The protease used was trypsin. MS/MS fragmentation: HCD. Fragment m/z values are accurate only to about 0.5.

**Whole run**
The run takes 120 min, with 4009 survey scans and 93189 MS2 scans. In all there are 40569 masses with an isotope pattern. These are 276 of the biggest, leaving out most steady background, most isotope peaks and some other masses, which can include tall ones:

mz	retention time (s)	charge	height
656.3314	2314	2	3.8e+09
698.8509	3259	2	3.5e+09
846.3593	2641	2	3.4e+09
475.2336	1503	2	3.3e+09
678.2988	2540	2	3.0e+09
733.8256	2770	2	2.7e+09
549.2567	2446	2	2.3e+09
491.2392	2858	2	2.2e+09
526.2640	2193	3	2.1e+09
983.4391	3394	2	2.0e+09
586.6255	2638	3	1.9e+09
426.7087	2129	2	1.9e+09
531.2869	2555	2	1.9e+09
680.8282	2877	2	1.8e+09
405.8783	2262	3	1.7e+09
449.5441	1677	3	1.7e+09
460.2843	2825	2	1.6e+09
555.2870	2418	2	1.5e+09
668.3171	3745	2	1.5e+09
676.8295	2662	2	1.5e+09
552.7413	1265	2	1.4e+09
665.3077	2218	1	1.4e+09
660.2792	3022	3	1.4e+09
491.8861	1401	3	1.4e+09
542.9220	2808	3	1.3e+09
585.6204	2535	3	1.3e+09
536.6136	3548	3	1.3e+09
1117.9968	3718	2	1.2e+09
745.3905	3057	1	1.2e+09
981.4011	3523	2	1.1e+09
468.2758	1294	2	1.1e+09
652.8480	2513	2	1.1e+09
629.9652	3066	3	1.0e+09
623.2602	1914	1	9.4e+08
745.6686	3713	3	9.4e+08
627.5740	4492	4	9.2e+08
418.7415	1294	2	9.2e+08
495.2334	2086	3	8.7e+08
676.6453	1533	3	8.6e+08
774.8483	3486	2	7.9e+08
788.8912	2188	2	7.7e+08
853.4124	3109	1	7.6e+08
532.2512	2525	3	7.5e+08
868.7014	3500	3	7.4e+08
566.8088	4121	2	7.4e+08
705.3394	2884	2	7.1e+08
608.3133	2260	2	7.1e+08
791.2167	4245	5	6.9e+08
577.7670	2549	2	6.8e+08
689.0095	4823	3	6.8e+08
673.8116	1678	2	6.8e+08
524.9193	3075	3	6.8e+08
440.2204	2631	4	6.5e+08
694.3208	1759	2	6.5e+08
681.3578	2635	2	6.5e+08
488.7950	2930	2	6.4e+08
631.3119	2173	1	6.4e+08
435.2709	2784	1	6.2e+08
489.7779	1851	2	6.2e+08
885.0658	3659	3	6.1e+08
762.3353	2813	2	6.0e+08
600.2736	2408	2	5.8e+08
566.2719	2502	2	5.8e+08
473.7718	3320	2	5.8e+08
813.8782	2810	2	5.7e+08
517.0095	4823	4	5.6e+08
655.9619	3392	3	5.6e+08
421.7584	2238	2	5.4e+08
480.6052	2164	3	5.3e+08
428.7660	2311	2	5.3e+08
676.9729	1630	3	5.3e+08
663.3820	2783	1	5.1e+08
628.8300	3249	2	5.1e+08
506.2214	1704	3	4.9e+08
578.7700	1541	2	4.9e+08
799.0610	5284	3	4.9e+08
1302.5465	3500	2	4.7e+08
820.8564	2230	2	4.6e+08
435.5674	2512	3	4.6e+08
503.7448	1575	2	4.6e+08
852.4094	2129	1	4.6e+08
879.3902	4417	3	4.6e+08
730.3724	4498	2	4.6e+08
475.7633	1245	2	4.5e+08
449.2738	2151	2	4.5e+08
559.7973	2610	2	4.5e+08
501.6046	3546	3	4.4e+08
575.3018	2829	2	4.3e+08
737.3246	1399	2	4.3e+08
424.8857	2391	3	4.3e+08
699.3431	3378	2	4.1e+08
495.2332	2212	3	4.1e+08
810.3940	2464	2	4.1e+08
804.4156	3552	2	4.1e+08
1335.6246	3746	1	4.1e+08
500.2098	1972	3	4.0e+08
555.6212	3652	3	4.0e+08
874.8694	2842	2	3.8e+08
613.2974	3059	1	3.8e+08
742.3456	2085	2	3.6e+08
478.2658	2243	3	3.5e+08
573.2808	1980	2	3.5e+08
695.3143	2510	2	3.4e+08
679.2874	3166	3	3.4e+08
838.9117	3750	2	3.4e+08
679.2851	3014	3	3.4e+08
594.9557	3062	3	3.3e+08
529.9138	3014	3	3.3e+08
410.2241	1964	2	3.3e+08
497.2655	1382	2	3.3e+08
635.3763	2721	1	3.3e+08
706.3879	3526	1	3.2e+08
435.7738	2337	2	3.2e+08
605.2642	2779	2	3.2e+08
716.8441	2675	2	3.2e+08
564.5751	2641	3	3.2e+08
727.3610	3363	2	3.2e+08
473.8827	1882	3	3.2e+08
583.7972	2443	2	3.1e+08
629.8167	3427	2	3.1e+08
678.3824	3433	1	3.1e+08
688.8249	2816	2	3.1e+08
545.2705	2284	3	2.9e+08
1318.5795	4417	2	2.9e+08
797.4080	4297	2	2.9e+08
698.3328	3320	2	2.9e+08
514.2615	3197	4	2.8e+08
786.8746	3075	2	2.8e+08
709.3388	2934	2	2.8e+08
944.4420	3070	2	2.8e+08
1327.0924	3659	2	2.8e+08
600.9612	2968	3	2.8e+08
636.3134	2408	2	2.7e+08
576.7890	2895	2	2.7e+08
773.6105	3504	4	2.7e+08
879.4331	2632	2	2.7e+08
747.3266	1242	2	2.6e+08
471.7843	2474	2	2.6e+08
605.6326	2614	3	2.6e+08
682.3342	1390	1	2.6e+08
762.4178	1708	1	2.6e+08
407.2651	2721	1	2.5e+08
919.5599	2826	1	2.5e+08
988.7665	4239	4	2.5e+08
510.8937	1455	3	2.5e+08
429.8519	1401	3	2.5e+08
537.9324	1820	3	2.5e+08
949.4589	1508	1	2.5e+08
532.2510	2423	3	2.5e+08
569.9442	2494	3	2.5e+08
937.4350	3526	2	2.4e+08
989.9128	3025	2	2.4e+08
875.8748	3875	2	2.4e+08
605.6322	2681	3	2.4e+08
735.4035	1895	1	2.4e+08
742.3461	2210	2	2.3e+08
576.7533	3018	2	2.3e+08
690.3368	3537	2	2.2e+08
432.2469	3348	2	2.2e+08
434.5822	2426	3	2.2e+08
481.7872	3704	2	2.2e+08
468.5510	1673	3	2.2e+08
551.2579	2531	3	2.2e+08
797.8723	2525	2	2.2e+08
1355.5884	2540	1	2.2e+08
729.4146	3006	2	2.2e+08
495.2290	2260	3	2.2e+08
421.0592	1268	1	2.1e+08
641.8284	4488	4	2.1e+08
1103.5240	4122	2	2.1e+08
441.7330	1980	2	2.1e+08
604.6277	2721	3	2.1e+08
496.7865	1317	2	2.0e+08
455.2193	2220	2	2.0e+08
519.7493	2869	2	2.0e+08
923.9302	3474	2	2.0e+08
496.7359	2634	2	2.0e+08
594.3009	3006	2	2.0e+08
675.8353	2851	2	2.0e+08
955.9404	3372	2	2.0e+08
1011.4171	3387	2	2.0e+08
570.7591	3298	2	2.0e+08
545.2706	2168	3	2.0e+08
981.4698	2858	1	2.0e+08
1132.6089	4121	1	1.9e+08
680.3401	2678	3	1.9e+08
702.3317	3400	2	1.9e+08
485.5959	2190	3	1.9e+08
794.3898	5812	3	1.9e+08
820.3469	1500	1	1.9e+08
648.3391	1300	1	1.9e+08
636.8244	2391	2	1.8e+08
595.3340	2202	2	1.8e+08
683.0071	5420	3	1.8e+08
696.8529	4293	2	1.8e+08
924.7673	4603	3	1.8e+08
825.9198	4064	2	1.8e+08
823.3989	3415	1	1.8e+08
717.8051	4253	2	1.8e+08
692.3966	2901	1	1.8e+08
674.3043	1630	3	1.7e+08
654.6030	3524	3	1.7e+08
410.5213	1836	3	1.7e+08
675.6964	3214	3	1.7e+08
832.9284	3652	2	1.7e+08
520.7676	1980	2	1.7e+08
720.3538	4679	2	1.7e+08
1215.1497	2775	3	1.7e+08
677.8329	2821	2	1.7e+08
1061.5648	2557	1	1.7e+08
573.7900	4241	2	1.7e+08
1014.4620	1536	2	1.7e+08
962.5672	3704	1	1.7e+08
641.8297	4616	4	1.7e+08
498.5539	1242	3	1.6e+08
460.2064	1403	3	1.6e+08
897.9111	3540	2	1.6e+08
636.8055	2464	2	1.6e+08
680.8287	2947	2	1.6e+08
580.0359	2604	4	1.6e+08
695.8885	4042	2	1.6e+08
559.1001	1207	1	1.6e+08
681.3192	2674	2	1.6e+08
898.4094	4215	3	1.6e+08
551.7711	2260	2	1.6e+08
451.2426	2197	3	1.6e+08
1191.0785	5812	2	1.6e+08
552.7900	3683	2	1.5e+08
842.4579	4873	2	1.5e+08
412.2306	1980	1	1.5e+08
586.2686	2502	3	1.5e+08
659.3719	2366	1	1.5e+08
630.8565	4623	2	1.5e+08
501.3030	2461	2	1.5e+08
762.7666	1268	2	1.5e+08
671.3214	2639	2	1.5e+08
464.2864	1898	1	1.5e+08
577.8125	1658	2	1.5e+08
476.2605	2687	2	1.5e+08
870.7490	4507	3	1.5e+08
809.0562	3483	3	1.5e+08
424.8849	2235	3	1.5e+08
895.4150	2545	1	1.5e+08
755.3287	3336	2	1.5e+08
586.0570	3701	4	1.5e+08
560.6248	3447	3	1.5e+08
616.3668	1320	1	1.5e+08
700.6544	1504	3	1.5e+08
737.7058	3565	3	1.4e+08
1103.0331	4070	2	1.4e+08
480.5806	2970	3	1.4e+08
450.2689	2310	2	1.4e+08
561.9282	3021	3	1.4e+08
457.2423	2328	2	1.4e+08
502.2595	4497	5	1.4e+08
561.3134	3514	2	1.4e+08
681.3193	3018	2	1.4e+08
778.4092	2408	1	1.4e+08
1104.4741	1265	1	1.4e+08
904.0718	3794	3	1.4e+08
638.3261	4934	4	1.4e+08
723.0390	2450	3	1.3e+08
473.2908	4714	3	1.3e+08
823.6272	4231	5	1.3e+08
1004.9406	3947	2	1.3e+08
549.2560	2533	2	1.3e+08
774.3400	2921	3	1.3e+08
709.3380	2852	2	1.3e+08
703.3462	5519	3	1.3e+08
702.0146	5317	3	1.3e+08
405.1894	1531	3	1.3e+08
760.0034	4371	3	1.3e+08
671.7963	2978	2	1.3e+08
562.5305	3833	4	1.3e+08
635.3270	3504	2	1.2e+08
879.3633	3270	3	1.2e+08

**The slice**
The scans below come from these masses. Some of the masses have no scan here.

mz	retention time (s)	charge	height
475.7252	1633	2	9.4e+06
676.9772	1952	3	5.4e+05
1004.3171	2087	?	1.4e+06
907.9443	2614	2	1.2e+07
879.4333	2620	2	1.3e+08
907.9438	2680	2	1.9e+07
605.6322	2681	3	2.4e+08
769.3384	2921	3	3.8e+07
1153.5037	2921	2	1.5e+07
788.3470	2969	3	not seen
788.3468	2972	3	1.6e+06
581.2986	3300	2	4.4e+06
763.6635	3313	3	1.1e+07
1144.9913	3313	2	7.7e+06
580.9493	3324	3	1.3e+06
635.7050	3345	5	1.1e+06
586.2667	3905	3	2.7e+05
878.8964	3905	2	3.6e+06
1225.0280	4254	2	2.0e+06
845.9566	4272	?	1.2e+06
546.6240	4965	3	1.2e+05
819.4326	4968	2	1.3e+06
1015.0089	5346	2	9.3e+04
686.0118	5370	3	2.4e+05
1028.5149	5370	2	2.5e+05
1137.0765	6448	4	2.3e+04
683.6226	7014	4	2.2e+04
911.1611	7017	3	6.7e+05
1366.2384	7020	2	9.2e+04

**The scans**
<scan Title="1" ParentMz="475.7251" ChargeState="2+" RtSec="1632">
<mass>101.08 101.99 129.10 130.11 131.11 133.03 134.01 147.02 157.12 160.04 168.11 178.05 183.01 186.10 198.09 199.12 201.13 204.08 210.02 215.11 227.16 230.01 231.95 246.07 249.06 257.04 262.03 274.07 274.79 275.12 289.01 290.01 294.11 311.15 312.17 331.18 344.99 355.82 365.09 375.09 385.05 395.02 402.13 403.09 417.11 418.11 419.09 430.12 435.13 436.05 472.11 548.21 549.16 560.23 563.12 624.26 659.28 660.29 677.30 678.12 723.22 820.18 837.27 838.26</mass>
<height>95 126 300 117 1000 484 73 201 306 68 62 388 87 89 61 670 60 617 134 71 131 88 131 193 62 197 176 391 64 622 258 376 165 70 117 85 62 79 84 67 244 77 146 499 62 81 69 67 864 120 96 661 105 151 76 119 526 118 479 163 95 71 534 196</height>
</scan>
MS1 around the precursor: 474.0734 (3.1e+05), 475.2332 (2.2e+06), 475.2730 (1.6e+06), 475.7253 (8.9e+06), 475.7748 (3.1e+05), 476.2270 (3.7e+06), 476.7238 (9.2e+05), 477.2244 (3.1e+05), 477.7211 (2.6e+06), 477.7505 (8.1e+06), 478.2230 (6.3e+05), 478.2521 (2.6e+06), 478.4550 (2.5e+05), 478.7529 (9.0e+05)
Peptide call: LC[Carbamidomethyl]Q[Deamidated]LC[Carbamidomethyl]AGK
Probability correct: 0.99
Labelled peaks:
m/z 147.02: y1
m/z 186.10: y2-H2O
m/z 204.08: y2
m/z 246.07: a2
m/z 257.04: y3-H2O or b2-NH3
m/z 274.07: b2
m/z 274.79: y5²⁺
m/z 275.12: y3
m/z 375.09: a3
m/z 385.05: b3-H2O
m/z 403.09: b3
m/z 417.11: y4-H2O
m/z 418.11: y4-NH3
m/z 435.13: y4
m/z 436.05: y4 M+1
m/z 548.21: y5
m/z 549.16: y5 M+1
m/z 677.30: y6
m/z 678.12: y6 M+1
m/z 820.18: y7-NH3
m/z 837.27: y7
m/z 838.26: y7 M+1

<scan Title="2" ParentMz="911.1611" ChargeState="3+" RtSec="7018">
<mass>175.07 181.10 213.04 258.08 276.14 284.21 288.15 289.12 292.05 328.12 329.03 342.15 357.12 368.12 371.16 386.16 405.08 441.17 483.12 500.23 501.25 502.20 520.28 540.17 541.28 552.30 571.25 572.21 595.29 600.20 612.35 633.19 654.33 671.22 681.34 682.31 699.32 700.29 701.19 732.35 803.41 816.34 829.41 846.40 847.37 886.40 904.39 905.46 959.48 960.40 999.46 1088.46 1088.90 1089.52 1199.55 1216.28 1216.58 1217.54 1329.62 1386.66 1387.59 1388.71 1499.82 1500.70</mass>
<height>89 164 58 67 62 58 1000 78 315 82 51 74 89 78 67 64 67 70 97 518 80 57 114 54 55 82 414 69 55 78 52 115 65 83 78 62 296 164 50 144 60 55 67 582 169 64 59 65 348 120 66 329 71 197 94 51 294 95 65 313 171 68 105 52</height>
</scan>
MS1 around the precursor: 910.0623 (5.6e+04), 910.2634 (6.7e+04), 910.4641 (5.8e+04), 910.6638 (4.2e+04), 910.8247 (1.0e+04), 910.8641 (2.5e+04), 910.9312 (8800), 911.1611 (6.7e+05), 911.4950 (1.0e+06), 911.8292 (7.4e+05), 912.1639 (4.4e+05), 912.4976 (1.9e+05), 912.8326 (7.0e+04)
Peptide call: YQLDLVATLSQLGLQELFQAPDLR
Probability correct: 0.99
Labelled peaks:
m/z 175.07: y1
m/z 288.15: y2
m/z 292.05: b2
m/z 386.16: y3-NH3
m/z 405.08: b3
m/z 483.12: y4-NH3
m/z 500.23: y4
m/z 501.25: y4 M+1
m/z 520.28: b4
m/z 571.25: y5
m/z 572.21: y5 M+1
m/z 633.19: b5
m/z 681.34: y6-H2O
m/z 699.32: y6
m/z 700.29: y6 M+1
m/z 732.35: b6
m/z 803.41: b7
m/z 829.41: y7-NH3
m/z 846.40: y7
m/z 847.37: y7 M+1
m/z 886.40: b8-H2O
m/z 904.39: b8
m/z 959.48: y8
m/z 960.40: y8 M+1
m/z 999.46: b9-H2O
m/z 1088.46: y9
m/z 1199.55: y10-NH3
m/z 1216.58: y10
m/z 1217.54: y10 M+1
m/z 1329.62: y11
m/z 1386.66: y12
m/z 1387.59: y12 M+1
m/z 1499.82: y13
m/z 1500.70: y13 M+1

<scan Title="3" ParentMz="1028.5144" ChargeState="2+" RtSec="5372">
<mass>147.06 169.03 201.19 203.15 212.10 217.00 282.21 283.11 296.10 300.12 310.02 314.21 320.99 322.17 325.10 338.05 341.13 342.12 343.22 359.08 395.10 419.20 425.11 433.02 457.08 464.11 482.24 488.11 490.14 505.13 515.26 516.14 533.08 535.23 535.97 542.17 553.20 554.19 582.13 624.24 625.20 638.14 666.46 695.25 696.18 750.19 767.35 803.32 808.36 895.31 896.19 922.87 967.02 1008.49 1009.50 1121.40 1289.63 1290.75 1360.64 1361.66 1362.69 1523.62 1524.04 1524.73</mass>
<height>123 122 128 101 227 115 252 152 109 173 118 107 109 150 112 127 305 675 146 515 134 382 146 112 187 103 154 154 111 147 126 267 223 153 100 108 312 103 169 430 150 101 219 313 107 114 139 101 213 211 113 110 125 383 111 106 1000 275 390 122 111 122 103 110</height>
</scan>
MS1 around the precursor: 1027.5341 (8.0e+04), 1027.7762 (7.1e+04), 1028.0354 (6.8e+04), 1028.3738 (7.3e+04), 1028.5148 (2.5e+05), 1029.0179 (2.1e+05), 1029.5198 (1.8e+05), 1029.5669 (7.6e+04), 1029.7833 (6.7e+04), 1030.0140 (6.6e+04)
Peptide call: no confident match

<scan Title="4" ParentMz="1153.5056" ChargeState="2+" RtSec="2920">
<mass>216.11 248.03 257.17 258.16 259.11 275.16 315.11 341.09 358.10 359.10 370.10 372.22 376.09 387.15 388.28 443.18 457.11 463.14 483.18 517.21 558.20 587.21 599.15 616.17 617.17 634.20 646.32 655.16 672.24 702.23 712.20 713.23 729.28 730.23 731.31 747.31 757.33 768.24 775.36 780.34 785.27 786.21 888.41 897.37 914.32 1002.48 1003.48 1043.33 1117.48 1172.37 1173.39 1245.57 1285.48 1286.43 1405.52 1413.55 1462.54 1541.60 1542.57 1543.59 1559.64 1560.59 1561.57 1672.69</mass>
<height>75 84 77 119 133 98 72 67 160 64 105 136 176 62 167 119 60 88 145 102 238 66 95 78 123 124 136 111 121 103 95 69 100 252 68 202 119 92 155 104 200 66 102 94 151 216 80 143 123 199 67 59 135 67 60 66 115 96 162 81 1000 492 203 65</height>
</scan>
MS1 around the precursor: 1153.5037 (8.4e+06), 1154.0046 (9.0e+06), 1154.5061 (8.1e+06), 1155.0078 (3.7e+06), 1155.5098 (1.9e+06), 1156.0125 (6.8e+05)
Peptide call: C[Carbamidomethyl]SQSGNLPGC[Carbamidomethyl]QDNLEEELQK
Probability correct: 0.99
Labelled peaks:
m/z 248.03: b2
m/z 257.17: y2-H2O
m/z 258.16: y2-NH3
m/z 275.16: y2
m/z 358.10: b3-H2O
m/z 376.09: b3
m/z 388.28: y3
m/z 463.14: b4
m/z 517.21: y4
m/z 616.17: b6-H2O
m/z 617.17: b6-NH3
m/z 634.20: b6
m/z 646.32: y5
m/z 729.28: b7-H2O
m/z 730.23: b7-NH3
m/z 731.31: b7-NH3 M+1
m/z 747.31: b7
m/z 757.33: y6-H2O
m/z 775.36: y6
m/z 780.34: y13²⁺
m/z 888.41: y7
m/z 1002.48: y8
m/z 1003.48: y8 M+1
m/z 1043.33: b10-H2O
m/z 1117.48: y9
m/z 1172.37: b11-NH3
m/z 1173.39: b11-NH3 M+1
m/z 1245.57: y10
m/z 1405.52: y11
m/z 1462.54: y12
m/z 1541.60: y13-H2O
m/z 1542.57: y13-NH3
m/z 1543.59: y13-NH3 M+1
m/z 1559.64: y13
m/z 1560.59: y13 M+1
m/z 1672.69: y14

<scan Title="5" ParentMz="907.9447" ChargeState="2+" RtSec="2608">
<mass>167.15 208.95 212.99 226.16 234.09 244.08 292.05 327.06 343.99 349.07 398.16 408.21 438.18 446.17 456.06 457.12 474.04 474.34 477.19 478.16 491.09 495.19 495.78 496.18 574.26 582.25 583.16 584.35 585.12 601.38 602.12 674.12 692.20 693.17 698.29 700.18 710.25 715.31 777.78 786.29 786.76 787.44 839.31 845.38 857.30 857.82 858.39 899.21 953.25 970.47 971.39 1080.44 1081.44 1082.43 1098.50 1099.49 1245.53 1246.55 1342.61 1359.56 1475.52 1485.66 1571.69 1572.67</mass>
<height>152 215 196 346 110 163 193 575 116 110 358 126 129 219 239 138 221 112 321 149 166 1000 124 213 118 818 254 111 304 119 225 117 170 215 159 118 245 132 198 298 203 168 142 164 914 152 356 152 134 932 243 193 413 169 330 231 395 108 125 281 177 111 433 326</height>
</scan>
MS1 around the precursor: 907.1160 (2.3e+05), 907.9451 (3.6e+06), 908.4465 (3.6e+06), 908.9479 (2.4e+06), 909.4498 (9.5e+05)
Peptide call: DKPDNFQLFQSPH[Carbamidomethyl]GK
Probability correct: 0.70
Other candidates: something unlisted, probability 0.30
Labelled peaks:
m/z 226.16: b2-H2O
m/z 244.08: b2
m/z 398.16: y3
m/z 438.18: b4-H2O
m/z 456.06: b4
m/z 477.19: y4-H2O
m/z 495.19: y4
m/z 582.25: y5
m/z 583.16: y5 M+1
m/z 692.20: y6-H2O
m/z 693.17: y6-NH3
m/z 700.18: b6-NH3
m/z 710.25: y6
m/z 786.29: y13²⁺
m/z 839.31: y7-H2O
m/z 845.38: b7
m/z 857.30: y7
m/z 970.47: y8
m/z 971.39: y8 M+1
m/z 1080.44: y9-H2O
m/z 1081.44: y9-NH3
m/z 1082.43: y9-NH3 M+1
m/z 1098.50: y9
m/z 1099.49: y9 M+1
m/z 1245.53: y10
m/z 1246.55: y10 M+1
m/z 1342.61: y11-NH3
m/z 1359.56: y11
m/z 1571.69: y13
m/z 1572.67: y13 M+1

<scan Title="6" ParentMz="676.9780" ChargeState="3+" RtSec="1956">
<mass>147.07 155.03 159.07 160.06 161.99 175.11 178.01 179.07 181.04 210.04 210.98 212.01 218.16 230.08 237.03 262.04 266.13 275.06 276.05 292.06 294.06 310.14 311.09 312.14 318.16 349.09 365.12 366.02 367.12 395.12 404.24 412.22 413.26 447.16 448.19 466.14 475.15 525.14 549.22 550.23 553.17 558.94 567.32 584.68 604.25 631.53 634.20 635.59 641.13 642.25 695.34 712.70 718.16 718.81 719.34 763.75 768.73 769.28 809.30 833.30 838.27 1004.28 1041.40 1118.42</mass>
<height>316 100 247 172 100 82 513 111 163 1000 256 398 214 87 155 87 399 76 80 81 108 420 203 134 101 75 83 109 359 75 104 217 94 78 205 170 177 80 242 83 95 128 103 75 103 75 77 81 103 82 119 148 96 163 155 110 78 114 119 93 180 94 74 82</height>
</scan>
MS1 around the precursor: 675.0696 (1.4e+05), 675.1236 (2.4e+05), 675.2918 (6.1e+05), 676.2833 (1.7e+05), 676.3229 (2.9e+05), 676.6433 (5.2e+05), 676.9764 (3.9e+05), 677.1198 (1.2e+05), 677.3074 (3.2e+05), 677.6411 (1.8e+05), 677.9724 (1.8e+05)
Peptide call: unassigned

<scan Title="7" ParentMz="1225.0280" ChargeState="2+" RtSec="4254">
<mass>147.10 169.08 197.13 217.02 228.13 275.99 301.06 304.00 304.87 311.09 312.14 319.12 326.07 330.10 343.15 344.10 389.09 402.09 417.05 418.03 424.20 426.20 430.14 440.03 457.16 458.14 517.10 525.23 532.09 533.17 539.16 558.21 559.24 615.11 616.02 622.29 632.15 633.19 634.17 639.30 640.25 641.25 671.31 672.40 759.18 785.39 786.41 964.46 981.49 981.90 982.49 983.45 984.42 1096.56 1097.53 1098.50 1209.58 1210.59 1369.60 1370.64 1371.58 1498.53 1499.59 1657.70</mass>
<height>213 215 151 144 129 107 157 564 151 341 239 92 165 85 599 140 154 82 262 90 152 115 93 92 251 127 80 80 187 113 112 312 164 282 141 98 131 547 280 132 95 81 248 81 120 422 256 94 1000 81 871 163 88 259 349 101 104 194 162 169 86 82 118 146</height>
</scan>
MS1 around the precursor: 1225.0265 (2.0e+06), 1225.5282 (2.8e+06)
Peptide call: C[Pyro-carbamidomethyl]C[Carbamidomethyl]LDTC[Carbamidomethyl]GTEC[Carbamidomethyl]LDPVNITNPVK
Probability correct: 0.90
Labelled peaks:
m/z 147.10: y1
m/z 228.13: y2-H2O
m/z 275.99: a2
m/z 304.00: b2
m/z 326.07: y3-NH3
m/z 343.15: y3
m/z 389.09: a3
m/z 417.05: b3
m/z 418.03: b3 M+1
m/z 457.16: y4
m/z 532.09: b4
m/z 558.21: y5
m/z 615.11: b5-H2O
m/z 616.02: b5-H2O M+1
m/z 633.19: b5
m/z 634.17: b5 M+1
m/z 671.31: y6
m/z 672.40: y6 M+1
m/z 785.39: y7
m/z 786.41: y7 M+1
m/z 964.46: y9-NH3
m/z 981.49: y9
m/z 1096.56: y10
m/z 1209.58: y11
m/z 1369.60: y12
m/z 1370.64: y12 M+1

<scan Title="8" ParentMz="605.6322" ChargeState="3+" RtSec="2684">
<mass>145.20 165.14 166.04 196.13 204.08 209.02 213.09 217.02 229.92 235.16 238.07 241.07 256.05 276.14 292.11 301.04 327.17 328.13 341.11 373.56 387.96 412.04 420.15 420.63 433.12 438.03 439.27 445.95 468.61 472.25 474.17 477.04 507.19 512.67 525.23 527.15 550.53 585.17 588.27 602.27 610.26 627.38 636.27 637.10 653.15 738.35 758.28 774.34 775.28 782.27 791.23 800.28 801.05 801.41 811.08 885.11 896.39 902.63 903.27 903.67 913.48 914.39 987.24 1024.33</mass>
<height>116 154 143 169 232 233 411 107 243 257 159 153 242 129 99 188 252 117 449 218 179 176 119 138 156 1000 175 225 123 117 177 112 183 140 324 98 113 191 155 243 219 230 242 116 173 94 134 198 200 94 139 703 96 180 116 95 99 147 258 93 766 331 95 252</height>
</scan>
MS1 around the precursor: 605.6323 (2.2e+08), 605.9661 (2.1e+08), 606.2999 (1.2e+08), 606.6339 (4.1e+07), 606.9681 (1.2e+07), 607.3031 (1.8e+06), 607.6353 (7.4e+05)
Peptide call: [Carbamidomethyl]-DKPDNFQLFQSPHGK
Probability correct: 0.40
Other candidates: DK[Carbamidomethyl]PDNFQLFQSPHGK, probability 0.20; D[Carbamidomethyl]KPDNFQLFQSPHGK, probability 0.15; something unlisted, probability 0.25
Labelled peaks (best match):
m/z 204.08: y2
m/z 301.04: b2
m/z 327.17: y6²⁺
m/z 341.11: y3
m/z 420.15: y4-H2O
m/z 438.03: y4
m/z 507.19: y5-H2O
m/z 525.23: y5
m/z 636.27: y6-NH3
m/z 637.10: y6-NH3 M+1
m/z 653.15: y6
m/z 758.28: y13²⁺
m/z 774.34: b6
m/z 800.28: y7
m/z 913.48: y8
m/z 914.39: y8 M+1

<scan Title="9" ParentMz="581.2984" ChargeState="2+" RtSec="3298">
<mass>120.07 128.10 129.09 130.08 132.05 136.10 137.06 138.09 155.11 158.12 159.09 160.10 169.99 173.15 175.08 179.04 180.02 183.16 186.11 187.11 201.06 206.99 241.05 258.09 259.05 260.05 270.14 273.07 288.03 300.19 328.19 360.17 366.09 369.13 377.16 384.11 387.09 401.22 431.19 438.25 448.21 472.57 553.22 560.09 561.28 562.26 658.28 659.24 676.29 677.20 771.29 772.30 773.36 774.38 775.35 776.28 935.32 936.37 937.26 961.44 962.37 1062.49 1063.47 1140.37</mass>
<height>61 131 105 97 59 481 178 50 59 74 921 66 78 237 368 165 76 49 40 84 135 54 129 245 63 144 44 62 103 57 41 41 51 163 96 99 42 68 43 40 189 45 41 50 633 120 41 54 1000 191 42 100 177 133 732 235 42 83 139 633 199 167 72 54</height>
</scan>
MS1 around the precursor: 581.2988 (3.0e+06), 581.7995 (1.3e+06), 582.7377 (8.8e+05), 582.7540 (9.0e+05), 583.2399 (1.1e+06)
Peptide call: VTWVDLASDR
Probability correct: 0.99
Labelled peaks:
m/z 158.12: y1-NH3
m/z 159.09: immonium W
m/z 173.15: a2
m/z 175.08: y1
m/z 183.16: b2-H2O
m/z 201.06: b2
m/z 273.07: y2-NH3
m/z 360.17: y3-NH3
m/z 369.13: b3-H2O
m/z 377.16: y3
m/z 387.09: b3
m/z 431.19: y4-NH3
m/z 448.21: y4
m/z 561.28: y5
m/z 562.26: y5 M+1
m/z 658.28: y6-H2O
m/z 659.24: y6-NH3
m/z 676.29: y6
m/z 677.20: y6 M+1
m/z 775.35: y7
m/z 776.28: y7 M+1
m/z 961.44: y8
m/z 962.37: y8 M+1
m/z 1062.49: y9
m/z 1063.47: y9 M+1

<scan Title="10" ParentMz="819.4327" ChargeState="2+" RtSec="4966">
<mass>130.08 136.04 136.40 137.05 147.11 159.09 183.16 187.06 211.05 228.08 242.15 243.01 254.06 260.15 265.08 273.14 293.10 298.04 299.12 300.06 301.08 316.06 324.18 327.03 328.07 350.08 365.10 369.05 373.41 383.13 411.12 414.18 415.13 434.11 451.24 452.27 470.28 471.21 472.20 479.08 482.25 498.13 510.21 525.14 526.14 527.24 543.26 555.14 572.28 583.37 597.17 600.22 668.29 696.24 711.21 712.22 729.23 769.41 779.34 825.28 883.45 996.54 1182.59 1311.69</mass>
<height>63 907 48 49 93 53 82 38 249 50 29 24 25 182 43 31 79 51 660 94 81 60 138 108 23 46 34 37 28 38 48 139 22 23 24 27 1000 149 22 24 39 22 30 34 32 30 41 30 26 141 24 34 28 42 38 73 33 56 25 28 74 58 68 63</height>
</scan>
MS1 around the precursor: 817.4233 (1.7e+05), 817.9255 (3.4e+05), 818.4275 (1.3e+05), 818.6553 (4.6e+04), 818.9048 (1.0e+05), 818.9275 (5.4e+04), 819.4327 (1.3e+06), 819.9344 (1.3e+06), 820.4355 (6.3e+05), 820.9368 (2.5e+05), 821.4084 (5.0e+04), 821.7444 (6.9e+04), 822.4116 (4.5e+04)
Peptide call: YYEGELNWIPLIK
Probability correct: 0.99
Labelled peaks:
m/z 130.08: y1-NH3
m/z 147.11: y1
m/z 159.09: immonium W
m/z 242.15: y2-H2O
m/z 260.15: y2
m/z 299.12: a2
m/z 327.03: b2
m/z 452.27: y4-H2O
m/z 470.28: y4
m/z 471.21: y4 M+1
m/z 583.37: y5
m/z 769.41: y6
m/z 883.45: y7
m/z 996.54: y8
m/z 1182.59: y10
m/z 1311.69: y11

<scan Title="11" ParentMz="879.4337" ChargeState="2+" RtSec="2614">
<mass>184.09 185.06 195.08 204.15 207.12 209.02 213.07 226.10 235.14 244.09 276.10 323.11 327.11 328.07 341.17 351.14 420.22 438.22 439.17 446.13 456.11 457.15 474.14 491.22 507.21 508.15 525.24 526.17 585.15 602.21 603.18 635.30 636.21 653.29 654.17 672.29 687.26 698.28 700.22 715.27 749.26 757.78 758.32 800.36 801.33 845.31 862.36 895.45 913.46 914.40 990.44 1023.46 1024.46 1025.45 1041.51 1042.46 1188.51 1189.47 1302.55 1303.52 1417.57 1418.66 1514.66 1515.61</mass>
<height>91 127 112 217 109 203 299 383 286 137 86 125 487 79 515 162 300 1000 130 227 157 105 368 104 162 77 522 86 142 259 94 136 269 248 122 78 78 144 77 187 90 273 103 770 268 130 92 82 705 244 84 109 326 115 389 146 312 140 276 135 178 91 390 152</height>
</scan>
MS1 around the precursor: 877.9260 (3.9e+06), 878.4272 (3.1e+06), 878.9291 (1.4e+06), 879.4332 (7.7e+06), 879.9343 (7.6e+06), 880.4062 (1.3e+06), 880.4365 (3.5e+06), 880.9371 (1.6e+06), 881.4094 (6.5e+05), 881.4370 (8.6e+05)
Peptide call: DKPDNFQLFQSPHGK
Probability correct: 0.99
Labelled peaks:
m/z 204.15: y2
m/z 226.10: b2-H2O
m/z 244.09: b2
m/z 323.11: b3-H2O or y3-H2O
m/z 341.17: y3 or b3
m/z 420.22: y4-H2O
m/z 438.22: y4
m/z 456.11: b4
m/z 507.21: y5-H2O
m/z 525.24: y5
m/z 526.17: y5 M+1
m/z 635.30: y6-H2O
m/z 636.21: y6-NH3
m/z 653.29: y6
m/z 654.17: y6 M+1
m/z 700.22: b6-NH3
m/z 757.78: y13²⁺
m/z 800.36: y7
m/z 801.33: y7 M+1
m/z 845.31: b7
m/z 895.45: y8-H2O
m/z 913.46: y8
m/z 914.40: y8 M+1
m/z 1023.46: y9-H2O
m/z 1024.46: y9-NH3
m/z 1025.45: y9-NH3 M+1
m/z 1041.51: y9
m/z 1042.46: y9 M+1
m/z 1188.51: y10
m/z 1189.47: y10 M+1
m/z 1302.55: y11 or b11-H2O
m/z 1417.57: y12 or b12
m/z 1514.66: y13
m/z 1515.61: y13 M+1

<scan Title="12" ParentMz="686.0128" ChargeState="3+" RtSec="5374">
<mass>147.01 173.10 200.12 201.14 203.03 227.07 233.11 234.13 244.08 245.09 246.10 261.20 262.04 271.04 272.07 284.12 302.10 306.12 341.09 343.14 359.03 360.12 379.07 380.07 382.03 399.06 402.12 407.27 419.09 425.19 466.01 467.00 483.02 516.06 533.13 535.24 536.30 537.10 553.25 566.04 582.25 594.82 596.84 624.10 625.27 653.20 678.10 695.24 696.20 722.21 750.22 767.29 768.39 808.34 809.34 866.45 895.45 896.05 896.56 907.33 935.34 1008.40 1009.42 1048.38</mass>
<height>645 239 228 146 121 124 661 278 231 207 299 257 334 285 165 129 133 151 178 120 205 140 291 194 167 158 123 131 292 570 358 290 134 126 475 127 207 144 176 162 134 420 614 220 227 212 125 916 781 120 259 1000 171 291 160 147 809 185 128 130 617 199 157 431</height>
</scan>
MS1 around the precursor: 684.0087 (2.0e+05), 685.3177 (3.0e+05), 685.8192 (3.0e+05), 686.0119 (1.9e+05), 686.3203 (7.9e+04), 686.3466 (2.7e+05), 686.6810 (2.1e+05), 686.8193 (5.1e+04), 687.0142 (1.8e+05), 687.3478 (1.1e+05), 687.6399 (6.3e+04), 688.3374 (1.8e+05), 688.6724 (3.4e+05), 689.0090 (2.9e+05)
Peptide call: [Carbamyl]-NPFMYAPAILSLAAQYDK
Probability correct: 0.80
Other candidates: something unlisted, probability 0.20
Labelled peaks:
m/z 147.01: y1
m/z 227.07: a2
m/z 244.08: y2-H2O
m/z 262.04: y2
m/z 402.12: b3
m/z 425.19: y3
m/z 533.13: b4
m/z 553.25: y4
m/z 596.84: y11²⁺
m/z 624.10: y5
m/z 625.27: b11²⁺
m/z 695.24: y6
m/z 750.22: b6-NH3
m/z 767.29: b6
m/z 768.39: b6 M+1
m/z 808.34: y7
m/z 809.34: y7 M+1
m/z 895.45: y8
m/z 907.33: a8
m/z 935.34: b8
m/z 1008.40: y9
m/z 1009.42: y9 M+1
m/z 1048.38: b9

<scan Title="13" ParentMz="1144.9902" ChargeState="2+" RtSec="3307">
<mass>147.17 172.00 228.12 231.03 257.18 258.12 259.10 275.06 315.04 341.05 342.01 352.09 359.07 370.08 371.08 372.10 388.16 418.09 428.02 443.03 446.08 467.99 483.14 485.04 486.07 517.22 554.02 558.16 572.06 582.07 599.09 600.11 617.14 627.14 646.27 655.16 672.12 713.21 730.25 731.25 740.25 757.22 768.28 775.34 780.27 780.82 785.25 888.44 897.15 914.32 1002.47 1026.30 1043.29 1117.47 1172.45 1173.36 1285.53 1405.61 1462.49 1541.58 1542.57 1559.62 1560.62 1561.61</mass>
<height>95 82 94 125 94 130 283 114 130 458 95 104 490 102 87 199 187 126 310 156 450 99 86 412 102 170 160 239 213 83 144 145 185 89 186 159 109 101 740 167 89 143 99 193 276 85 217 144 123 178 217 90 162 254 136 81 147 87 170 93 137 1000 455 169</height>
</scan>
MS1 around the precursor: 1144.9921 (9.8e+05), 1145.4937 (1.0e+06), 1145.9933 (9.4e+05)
Relative to scan 4, this peptide measures about 17.03 Da lighter. The peaks in common include scan 4's y6, y7, y8, y9, y11, y12, y13 and y13²⁺. Shifted by that mass: that scan's b2 to 231.03, b3 to 359.07, b4 to 446.08, b6 to 617.14, b7 to 730.25.
Peptide call: C[Pyro-carbamidomethyl]SQSGNLPGC[Carbamidomethyl]QDNLEEELQK
Probability correct: 0.75
Other candidates: something unlisted, probability 0.25
Labelled peaks:
m/z 147.17: y1
m/z 231.03: b2
m/z 257.18: y2-H2O
m/z 258.12: y2-NH3
m/z 275.06: y2
m/z 341.05: b3-H2O
m/z 359.07: b3
m/z 370.08: y3-H2O
m/z 388.16: y3
m/z 418.09: a4
m/z 428.02: b4-H2O
m/z 446.08: b4
m/z 485.04: b5-H2O
m/z 517.22: y4
m/z 599.09: b6-H2O
m/z 600.11: b6-NH3
m/z 617.14: b6
m/z 646.27: y5
m/z 713.21: b7-NH3
m/z 730.25: b7
m/z 731.25: b7 M+1
m/z 775.34: y6
m/z 780.27: y13²⁺
m/z 888.44: y7
m/z 1002.47: y8
m/z 1026.30: b10-H2O
m/z 1117.47: y9
m/z 1172.45: b11
m/z 1173.36: b11 M+1
m/z 1405.61: y11
m/z 1462.49: y12
m/z 1541.58: y13-H2O
m/z 1542.57: y13-NH3
m/z 1559.62: y13
m/z 1560.62: y13 M+1

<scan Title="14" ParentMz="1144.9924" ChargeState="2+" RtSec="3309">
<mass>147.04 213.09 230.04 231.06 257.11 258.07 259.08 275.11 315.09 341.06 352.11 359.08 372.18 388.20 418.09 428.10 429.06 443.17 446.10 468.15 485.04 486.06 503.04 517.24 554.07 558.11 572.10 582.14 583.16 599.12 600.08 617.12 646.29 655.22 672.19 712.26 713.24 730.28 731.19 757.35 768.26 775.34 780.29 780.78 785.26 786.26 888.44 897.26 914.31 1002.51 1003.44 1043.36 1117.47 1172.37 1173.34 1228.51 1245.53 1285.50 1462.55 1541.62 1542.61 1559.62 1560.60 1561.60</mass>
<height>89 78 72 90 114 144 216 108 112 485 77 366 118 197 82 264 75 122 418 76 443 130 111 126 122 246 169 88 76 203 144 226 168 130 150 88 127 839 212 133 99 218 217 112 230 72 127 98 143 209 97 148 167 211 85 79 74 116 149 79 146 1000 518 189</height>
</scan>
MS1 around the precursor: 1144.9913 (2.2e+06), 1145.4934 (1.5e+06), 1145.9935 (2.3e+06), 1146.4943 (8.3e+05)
Compared with scan 4, this peptide measures about 17.03 Da lighter. The peaks in common include that scan's y6, y7, y8, y9, y10, y12, y13 and y13²⁺. Shifted by that mass: that scan's b2 to 231.06, b3 to 359.08, b4 to 446.10, b6 to 617.12, b7 to 730.28.
Peptide call: C[Pyro-carbamidomethyl]SQSGNLPGC[Carbamidomethyl]QDNLEEELQK
Probability correct: 0.75
Other candidates: something unlisted, probability 0.25
Labelled peaks:
m/z 147.04: y1
m/z 213.09: b2-H2O
m/z 231.06: b2
m/z 257.11: y2-H2O
m/z 258.07: y2-NH3
m/z 275.11: y2
m/z 341.06: b3-H2O
m/z 359.08: b3
m/z 388.20: y3
m/z 418.09: a4
m/z 428.10: b4-H2O
m/z 446.10: b4
m/z 485.04: b5-H2O
m/z 503.04: b5
m/z 517.24: y4
m/z 599.12: b6-H2O
m/z 617.12: b6
m/z 646.29: y5
m/z 712.26: b7-H2O
m/z 713.24: b7-NH3
m/z 730.28: b7
m/z 731.19: b7 M+1
m/z 757.35: y6-H2O
m/z 775.34: y6
m/z 780.29: y13²⁺
m/z 888.44: y7
m/z 1002.51: y8
m/z 1003.44: y8 M+1
m/z 1117.47: y9
m/z 1172.37: b11
m/z 1173.34: b11 M+1
m/z 1228.51: y10-NH3
m/z 1245.53: y10
m/z 1462.55: y12
m/z 1541.62: y13-H2O
m/z 1542.61: y13-NH3
m/z 1559.62: y13
m/z 1560.60: y13 M+1

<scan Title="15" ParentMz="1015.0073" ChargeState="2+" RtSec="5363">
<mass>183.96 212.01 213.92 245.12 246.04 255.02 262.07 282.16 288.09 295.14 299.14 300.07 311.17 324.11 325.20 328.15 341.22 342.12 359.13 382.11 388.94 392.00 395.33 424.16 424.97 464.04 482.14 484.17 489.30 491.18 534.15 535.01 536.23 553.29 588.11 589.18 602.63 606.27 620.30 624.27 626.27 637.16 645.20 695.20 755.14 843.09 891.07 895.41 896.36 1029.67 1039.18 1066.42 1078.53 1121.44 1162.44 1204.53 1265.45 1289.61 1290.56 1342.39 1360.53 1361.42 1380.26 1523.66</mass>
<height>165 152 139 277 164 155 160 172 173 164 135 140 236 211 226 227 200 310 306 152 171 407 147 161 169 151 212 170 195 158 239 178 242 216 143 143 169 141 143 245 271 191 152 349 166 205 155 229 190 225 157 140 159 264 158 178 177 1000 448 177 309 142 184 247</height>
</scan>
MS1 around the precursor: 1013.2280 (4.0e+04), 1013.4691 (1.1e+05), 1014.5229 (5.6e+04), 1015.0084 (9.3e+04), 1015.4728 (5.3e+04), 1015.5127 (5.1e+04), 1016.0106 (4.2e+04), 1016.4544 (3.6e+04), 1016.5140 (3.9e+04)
Peptide call: NPFM[Oxidation]YAPAILSLAAQYDK
Probability correct: 0.99
Labelled peaks:
m/z 183.96: a2
m/z 212.01: b2
m/z 245.12: y2-NH3
m/z 262.07: y2
m/z 341.22: b3-H2O
m/z 342.12: b3-NH3
m/z 359.13: b3
m/z 424.97: y3
m/z 536.23: y4-NH3
m/z 553.29: y4
m/z 606.27: y5-H2O
m/z 624.27: y5
m/z 645.20: y12²⁺
m/z 695.20: y6
m/z 895.41: y8
m/z 1121.44: y10
m/z 1204.53: b11-NH3
m/z 1289.61: y12
m/z 1290.56: y12 M+1
m/z 1360.53: y13
m/z 1361.42: y13 M+1
m/z 1523.66: y14

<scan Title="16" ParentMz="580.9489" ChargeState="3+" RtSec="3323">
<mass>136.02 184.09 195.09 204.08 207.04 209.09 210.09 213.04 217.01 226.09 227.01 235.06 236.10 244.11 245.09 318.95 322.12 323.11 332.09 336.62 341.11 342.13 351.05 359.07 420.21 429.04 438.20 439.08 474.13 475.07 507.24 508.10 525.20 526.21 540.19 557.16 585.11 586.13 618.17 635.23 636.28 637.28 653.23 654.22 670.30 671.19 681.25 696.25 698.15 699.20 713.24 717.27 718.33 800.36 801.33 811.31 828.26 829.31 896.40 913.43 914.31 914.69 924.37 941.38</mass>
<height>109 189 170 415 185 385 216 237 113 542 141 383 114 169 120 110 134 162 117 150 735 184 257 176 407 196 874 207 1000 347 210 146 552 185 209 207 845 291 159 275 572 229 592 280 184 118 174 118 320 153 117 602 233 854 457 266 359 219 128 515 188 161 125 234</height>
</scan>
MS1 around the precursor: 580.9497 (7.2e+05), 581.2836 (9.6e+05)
Peptide call: none found

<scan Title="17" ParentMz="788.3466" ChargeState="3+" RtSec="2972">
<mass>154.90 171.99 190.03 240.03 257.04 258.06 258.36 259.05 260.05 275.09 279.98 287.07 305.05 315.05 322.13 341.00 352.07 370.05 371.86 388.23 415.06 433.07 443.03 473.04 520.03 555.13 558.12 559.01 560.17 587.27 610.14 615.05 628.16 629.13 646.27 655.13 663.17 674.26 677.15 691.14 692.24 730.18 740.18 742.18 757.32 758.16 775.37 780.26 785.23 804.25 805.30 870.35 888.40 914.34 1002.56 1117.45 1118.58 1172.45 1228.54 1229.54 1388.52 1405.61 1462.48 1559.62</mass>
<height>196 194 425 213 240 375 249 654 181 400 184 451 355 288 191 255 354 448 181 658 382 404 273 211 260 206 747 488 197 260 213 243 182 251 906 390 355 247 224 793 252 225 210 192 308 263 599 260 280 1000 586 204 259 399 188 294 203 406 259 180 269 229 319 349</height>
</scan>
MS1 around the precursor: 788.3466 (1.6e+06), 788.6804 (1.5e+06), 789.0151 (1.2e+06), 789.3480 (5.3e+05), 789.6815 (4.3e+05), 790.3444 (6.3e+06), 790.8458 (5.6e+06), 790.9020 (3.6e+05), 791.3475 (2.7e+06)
Against scan 4, the neutral mass is about 57.02 Da heavier. Shared peaks include scan 4's y6, y7, y8, y9, y11, y12, y13 and y13²⁺. Shifted by that mass: that scan's b2 to 305.05, b3 to 433.07, b4 to 520.03, b6 to 691.14, b7 to 804.25.
Peptide call: [Carbamidomethyl]-C[Carbamidomethyl]SQSGNLPGC[Carbamidomethyl]QDNLEEELQK
Probability correct: 0.75
Other candidates: something unlisted, probability 0.25
Labelled peaks:
m/z 190.03: a1
m/z 257.04: y2-H2O
m/z 258.06: y2-NH3
m/z 259.05: y4²⁺
m/z 275.09: y2
m/z 305.05: b2
m/z 388.23: y3
m/z 415.06: b3-H2O
m/z 433.07: b3
m/z 520.03: b4
m/z 646.27: y5
m/z 663.17: a6
m/z 691.14: b6
m/z 692.24: b6 M+1
m/z 757.32: y6-H2O
m/z 775.37: y6
m/z 780.26: y13²⁺
m/z 804.25: b7
m/z 805.30: b7 M+1
m/z 870.35: y7-H2O
m/z 888.40: y7
m/z 1002.56: y8
m/z 1117.45: y9
m/z 1118.58: y9 M+1
m/z 1228.54: y10-NH3
m/z 1229.54: y10-NH3 M+1
m/z 1388.52: y11-NH3
m/z 1405.61: y11
m/z 1462.48: y12
m/z 1559.62: y13

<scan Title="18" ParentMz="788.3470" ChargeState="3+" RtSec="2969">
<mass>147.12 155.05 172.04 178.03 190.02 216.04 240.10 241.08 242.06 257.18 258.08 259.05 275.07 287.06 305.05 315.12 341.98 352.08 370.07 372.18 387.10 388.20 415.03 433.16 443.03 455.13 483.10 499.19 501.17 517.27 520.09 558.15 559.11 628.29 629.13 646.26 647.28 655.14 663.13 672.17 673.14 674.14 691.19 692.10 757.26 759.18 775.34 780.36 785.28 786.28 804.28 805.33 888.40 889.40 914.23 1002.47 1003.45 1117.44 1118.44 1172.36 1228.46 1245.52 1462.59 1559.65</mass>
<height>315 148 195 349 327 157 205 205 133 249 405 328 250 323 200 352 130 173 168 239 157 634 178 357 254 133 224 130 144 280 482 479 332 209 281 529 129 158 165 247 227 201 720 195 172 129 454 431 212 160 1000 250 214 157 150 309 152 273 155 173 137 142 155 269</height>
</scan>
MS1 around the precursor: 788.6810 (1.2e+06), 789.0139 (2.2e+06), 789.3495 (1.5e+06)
Relative to scan 4, this peptide measures about 57.02 Da heavier. The peaks in common include that scan's y6, y7, y8, y9, y10, y12, y13 and y13²⁺. Shifted by that mass: scan 4's b2 to 305.05, b3 to 433.16, b4 to 520.09, b6 to 691.19, b7 to 804.28.
Peptide call: [Carbamidomethyl]-C[Carbamidomethyl]SQSGNLPGC[Carbamidomethyl]QDNLEEELQK
Probability correct: 0.75
Other candidates: something unlisted, probability 0.25
Labelled peaks:
m/z 147.12: y1
m/z 190.02: a1
m/z 257.18: y2-H2O
m/z 258.08: y2-NH3
m/z 275.07: y2
m/z 287.06: b2-H2O
m/z 305.05: b2
m/z 388.20: y3
m/z 415.03: b3-H2O
m/z 433.16: b3
m/z 499.19: y4-H2O
m/z 517.27: y4
m/z 520.09: b4
m/z 628.29: y5-H2O
m/z 646.26: y5
m/z 647.28: y5 M+1
m/z 672.17: b12-H2O²⁺
m/z 691.19: b6
m/z 692.10: b6 M+1
m/z 757.26: y6-H2O
m/z 775.34: y6
m/z 780.36: y13²⁺
m/z 804.28: b7
m/z 805.33: b7 M+1
m/z 888.40: y7
m/z 889.40: y7 M+1
m/z 1002.47: y8
m/z 1003.45: y8 M+1
m/z 1117.44: y9
m/z 1245.52: y10
m/z 1462.59: y12
m/z 1559.65: y13

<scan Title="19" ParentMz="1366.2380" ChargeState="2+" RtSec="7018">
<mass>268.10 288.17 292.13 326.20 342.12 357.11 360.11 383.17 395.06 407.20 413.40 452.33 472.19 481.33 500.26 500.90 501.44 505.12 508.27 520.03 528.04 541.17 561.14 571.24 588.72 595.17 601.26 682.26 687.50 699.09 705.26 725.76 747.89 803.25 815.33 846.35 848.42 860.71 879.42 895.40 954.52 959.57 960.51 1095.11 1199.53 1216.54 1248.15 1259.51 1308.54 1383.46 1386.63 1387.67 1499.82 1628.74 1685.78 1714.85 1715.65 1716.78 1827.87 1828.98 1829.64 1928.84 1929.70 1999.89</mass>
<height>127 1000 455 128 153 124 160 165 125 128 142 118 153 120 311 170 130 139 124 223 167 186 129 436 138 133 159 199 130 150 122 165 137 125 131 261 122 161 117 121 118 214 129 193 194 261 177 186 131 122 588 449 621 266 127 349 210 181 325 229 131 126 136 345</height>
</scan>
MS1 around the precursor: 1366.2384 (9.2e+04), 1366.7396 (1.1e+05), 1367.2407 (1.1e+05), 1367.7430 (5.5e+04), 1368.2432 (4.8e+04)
The same neutral mass as scan 2, at another charge and at about the same time. Recurring here: scan 2's y2, y4, y5, y7, y8, y10, y12 and y13.
Peptide call: YQLDLVATLSQLGLQELFQAPDLR
Probability correct: 0.99
Labelled peaks:
m/z 288.17: y2
m/z 292.13: b2
m/z 500.26: y4
m/z 520.03: b4
m/z 571.24: y5
m/z 682.26: y6-NH3
m/z 803.25: b7
m/z 846.35: y7
m/z 959.57: y8
m/z 960.51: y8 M+1
m/z 1199.53: y10-NH3
m/z 1216.54: y10
m/z 1386.63: y12
m/z 1387.67: y12 M+1
m/z 1499.82: y13
m/z 1714.85: y15
m/z 1827.87: y16
m/z 1828.98: y16 M+1
m/z 1928.84: y17
m/z 1929.70: y17 M+1
m/z 1999.89: y18

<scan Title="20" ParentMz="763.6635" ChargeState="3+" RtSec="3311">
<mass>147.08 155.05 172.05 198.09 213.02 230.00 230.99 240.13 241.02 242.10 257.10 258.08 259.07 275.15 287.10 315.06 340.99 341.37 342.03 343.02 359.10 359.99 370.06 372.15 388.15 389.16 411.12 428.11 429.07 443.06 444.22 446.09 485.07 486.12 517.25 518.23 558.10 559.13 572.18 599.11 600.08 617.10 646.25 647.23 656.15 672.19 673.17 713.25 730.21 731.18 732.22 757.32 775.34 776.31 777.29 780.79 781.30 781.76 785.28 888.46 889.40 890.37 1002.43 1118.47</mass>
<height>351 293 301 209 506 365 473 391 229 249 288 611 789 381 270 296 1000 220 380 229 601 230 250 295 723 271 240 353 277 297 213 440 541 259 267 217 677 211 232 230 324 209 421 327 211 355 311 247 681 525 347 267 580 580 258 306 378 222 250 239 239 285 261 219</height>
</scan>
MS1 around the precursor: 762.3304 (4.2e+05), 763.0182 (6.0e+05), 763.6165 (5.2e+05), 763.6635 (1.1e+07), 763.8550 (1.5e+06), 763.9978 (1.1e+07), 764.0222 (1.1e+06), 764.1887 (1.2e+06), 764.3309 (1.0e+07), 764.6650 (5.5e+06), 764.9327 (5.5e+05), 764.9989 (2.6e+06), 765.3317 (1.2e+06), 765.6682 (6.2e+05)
Against scan 4, the neutral mass is about 17.03 Da lighter. Recurring here: scan 4's y2, y3, y4, y5, y6, y7, y8 and y13²⁺. Shifted by that mass: that scan's b2 to 230.99, b3 to 359.10, b4 to 446.09, b6 to 617.10, b7 to 730.21.
Peptide call: C[Pyro-carbamidomethyl]SQSGNLPGC[Carbamidomethyl]QDNLEEELQK
Probability correct: 0.75
Other candidates: something unlisted, probability 0.25
Labelled peaks:
m/z 147.08: y1
m/z 213.02: b2-H2O
m/z 230.99: b2
m/z 257.10: y2-H2O
m/z 259.07: y4²⁺
m/z 275.15: y2
m/z 359.10: b3
m/z 388.15: y3
m/z 389.16: y3 M+1
m/z 428.11: b4-H2O
m/z 446.09: b4
m/z 485.07: b5-H2O
m/z 517.25: y4
m/z 599.11: b6-H2O
m/z 617.10: b6
m/z 646.25: y5
m/z 713.25: b7-NH3
m/z 730.21: b7
m/z 757.32: y6-H2O
m/z 775.34: y6
m/z 780.79: y13²⁺
m/z 888.46: y7
m/z 1002.43: y8

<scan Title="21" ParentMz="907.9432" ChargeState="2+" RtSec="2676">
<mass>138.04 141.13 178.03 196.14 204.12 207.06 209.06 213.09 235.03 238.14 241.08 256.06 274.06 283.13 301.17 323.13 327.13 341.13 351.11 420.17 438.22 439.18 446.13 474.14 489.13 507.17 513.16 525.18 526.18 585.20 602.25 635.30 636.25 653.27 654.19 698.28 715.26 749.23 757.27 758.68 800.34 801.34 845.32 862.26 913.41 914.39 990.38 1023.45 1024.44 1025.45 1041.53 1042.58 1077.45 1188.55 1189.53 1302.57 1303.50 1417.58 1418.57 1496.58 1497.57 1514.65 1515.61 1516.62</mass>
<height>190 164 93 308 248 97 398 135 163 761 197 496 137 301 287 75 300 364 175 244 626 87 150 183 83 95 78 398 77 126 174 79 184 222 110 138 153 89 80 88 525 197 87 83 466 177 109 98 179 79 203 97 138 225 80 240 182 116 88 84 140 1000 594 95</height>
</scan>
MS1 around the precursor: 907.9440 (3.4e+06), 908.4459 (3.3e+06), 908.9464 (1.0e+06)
Relative to scan 11, the neutral mass is about 57.02 Da heavier. Recurring here: that scan's y4, y5, y6, y7, y8, y9, y10 and y13. Shifted by that mass: that scan's b2 to 301.17, b4 to 513.16.
Peptide call: [Carbamidomethyl]-DKPDNFQLFQSPHGK
Probability correct: 0.55
Other candidates: DK[Carbamidomethyl]PDNFQLFQSPHGK, probability 0.10; D[Carbamidomethyl]KPDNFQLFQSPHGK, probability 0.10; something unlisted, probability 0.25
Labelled peaks (best match):
m/z 204.12: y2
m/z 283.13: b2-H2O
m/z 301.17: b2
m/z 323.13: y3-H2O
m/z 341.13: y3
m/z 420.17: y4-H2O
m/z 438.22: y4
m/z 439.18: y4 M+1
m/z 507.17: y5-H2O
m/z 513.16: b4
m/z 525.18: y5
m/z 526.18: y5 M+1
m/z 635.30: y6-H2O
m/z 636.25: y6-NH3
m/z 653.27: y6
m/z 654.19: y6 M+1
m/z 757.27: b6-NH3
m/z 800.34: y7
m/z 801.34: y7 M+1
m/z 913.41: y8
m/z 914.39: y8 M+1
m/z 1023.45: y9-H2O
m/z 1024.44: y9-NH3
m/z 1025.45: y9-NH3 M+1
m/z 1041.53: y9
m/z 1042.58: y9 M+1
m/z 1188.55: y10
m/z 1189.53: y10 M+1
m/z 1302.57: y11
m/z 1303.50: y11 M+1
m/z 1417.58: y12
m/z 1418.57: y12 M+1
m/z 1496.58: y13-H2O
m/z 1497.57: y13-NH3
m/z 1514.65: y13
m/z 1515.61: y13 M+1

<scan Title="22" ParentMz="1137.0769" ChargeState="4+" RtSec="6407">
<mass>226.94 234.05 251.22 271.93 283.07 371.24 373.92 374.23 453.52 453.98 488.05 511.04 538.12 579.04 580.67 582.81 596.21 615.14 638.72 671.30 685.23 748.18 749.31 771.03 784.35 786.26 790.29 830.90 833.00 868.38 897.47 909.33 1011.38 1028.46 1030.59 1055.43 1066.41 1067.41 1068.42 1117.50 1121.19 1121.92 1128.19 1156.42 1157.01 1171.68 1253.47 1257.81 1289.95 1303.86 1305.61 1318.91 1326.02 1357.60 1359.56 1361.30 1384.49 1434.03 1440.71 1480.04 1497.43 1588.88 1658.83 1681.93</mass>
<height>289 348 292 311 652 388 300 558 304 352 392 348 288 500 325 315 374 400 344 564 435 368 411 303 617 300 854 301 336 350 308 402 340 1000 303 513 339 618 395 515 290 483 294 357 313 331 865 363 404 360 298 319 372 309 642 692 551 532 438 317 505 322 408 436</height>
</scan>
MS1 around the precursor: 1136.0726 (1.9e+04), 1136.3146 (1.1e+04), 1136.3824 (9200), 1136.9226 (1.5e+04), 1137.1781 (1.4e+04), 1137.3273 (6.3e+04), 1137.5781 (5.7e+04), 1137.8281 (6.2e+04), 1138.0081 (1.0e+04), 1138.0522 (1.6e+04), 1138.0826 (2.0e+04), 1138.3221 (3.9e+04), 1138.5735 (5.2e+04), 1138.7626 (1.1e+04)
Peptide call: no peptide assigned

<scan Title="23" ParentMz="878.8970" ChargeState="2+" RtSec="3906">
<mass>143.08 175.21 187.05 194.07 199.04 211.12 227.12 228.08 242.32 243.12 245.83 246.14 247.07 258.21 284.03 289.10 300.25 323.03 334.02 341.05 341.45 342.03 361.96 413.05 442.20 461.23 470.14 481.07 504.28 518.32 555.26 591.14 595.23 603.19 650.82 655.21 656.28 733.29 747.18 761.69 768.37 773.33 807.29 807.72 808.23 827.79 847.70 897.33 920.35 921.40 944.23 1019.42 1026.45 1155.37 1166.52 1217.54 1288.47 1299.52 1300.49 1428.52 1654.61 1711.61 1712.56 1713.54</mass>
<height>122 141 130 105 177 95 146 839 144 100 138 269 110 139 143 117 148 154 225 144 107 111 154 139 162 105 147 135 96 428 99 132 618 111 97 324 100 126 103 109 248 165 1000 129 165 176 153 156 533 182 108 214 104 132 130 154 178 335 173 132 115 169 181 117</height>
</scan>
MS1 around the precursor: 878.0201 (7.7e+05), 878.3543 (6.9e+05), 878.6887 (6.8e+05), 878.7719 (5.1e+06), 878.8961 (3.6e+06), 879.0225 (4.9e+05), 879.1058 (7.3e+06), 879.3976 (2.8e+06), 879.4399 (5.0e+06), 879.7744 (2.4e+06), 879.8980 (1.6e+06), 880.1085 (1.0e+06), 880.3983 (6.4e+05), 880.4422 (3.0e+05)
Peptide call: DAFAADM[Oxidation]VLPDSFDAR
Probability correct: 0.99
Labelled peaks:
m/z 187.05: b2
m/z 228.08: y2-H2O
m/z 246.14: y2
m/z 334.02: b3
m/z 591.14: b6
m/z 595.23: y5
m/z 807.29: y7
m/z 920.35: y8
m/z 921.40: y8 M+1
m/z 1019.42: y9
m/z 1166.52: y10

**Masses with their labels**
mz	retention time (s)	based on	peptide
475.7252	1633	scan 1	LC[Carbamidomethyl]Q[Deamidated]LC[Carbamidomethyl]AGK
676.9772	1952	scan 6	unlabelled
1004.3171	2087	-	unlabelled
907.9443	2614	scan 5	DKPDNFQLFQSPH[Carbamidomethyl]GK (uncertain)
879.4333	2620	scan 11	DKPDNFQLFQSPHGK
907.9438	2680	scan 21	[Carbamidomethyl]-DKPDNFQLFQSPHGK (uncertain)
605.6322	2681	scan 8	[Carbamidomethyl]-DKPDNFQLFQSPHGK (only a guess)
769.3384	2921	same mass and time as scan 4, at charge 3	C[Carbamidomethyl]SQSGNLPGC[Carbamidomethyl]QDNLEEELQK
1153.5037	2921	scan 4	C[Carbamidomethyl]SQSGNLPGC[Carbamidomethyl]QDNLEEELQK
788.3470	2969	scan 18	[Carbamidomethyl]-C[Carbamidomethyl]SQSGNLPGC[Carbamidomethyl]QDNLEEELQK (uncertain)
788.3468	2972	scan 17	[Carbamidomethyl]-C[Carbamidomethyl]SQSGNLPGC[Carbamidomethyl]QDNLEEELQK (uncertain)
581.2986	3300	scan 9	VTWVDLASDR
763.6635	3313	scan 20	C[Pyro-carbamidomethyl]SQSGNLPGC[Carbamidomethyl]QDNLEEELQK (uncertain)
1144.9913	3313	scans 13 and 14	C[Pyro-carbamidomethyl]SQSGNLPGC[Carbamidomethyl]QDNLEEELQK (uncertain)
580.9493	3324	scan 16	unlabelled
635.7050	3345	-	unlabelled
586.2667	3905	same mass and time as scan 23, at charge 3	DAFAADM[Oxidation]VLPDSFDAR
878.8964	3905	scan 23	DAFAADM[Oxidation]VLPDSFDAR
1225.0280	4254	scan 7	C[Pyro-carbamidomethyl]C[Carbamidomethyl]LDTC[Carbamidomethyl]GTEC[Carbamidomethyl]LDPVNITNPVK
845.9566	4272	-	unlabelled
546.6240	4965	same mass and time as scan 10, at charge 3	YYEGELNWIPLIK
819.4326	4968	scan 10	YYEGELNWIPLIK
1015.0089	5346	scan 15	NPFM[Oxidation]YAPAILSLAAQYDK
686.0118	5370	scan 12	[Carbamyl]-NPFMYAPAILSLAAQYDK (uncertain)
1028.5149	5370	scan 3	unlabelled
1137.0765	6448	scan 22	unlabelled
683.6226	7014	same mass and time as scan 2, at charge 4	YQLDLVATLSQLGLQELFQAPDLR
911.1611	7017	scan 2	YQLDLVATLSQLGLQELFQAPDLR
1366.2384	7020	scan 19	YQLDLVATLSQLGLQELFQAPDLR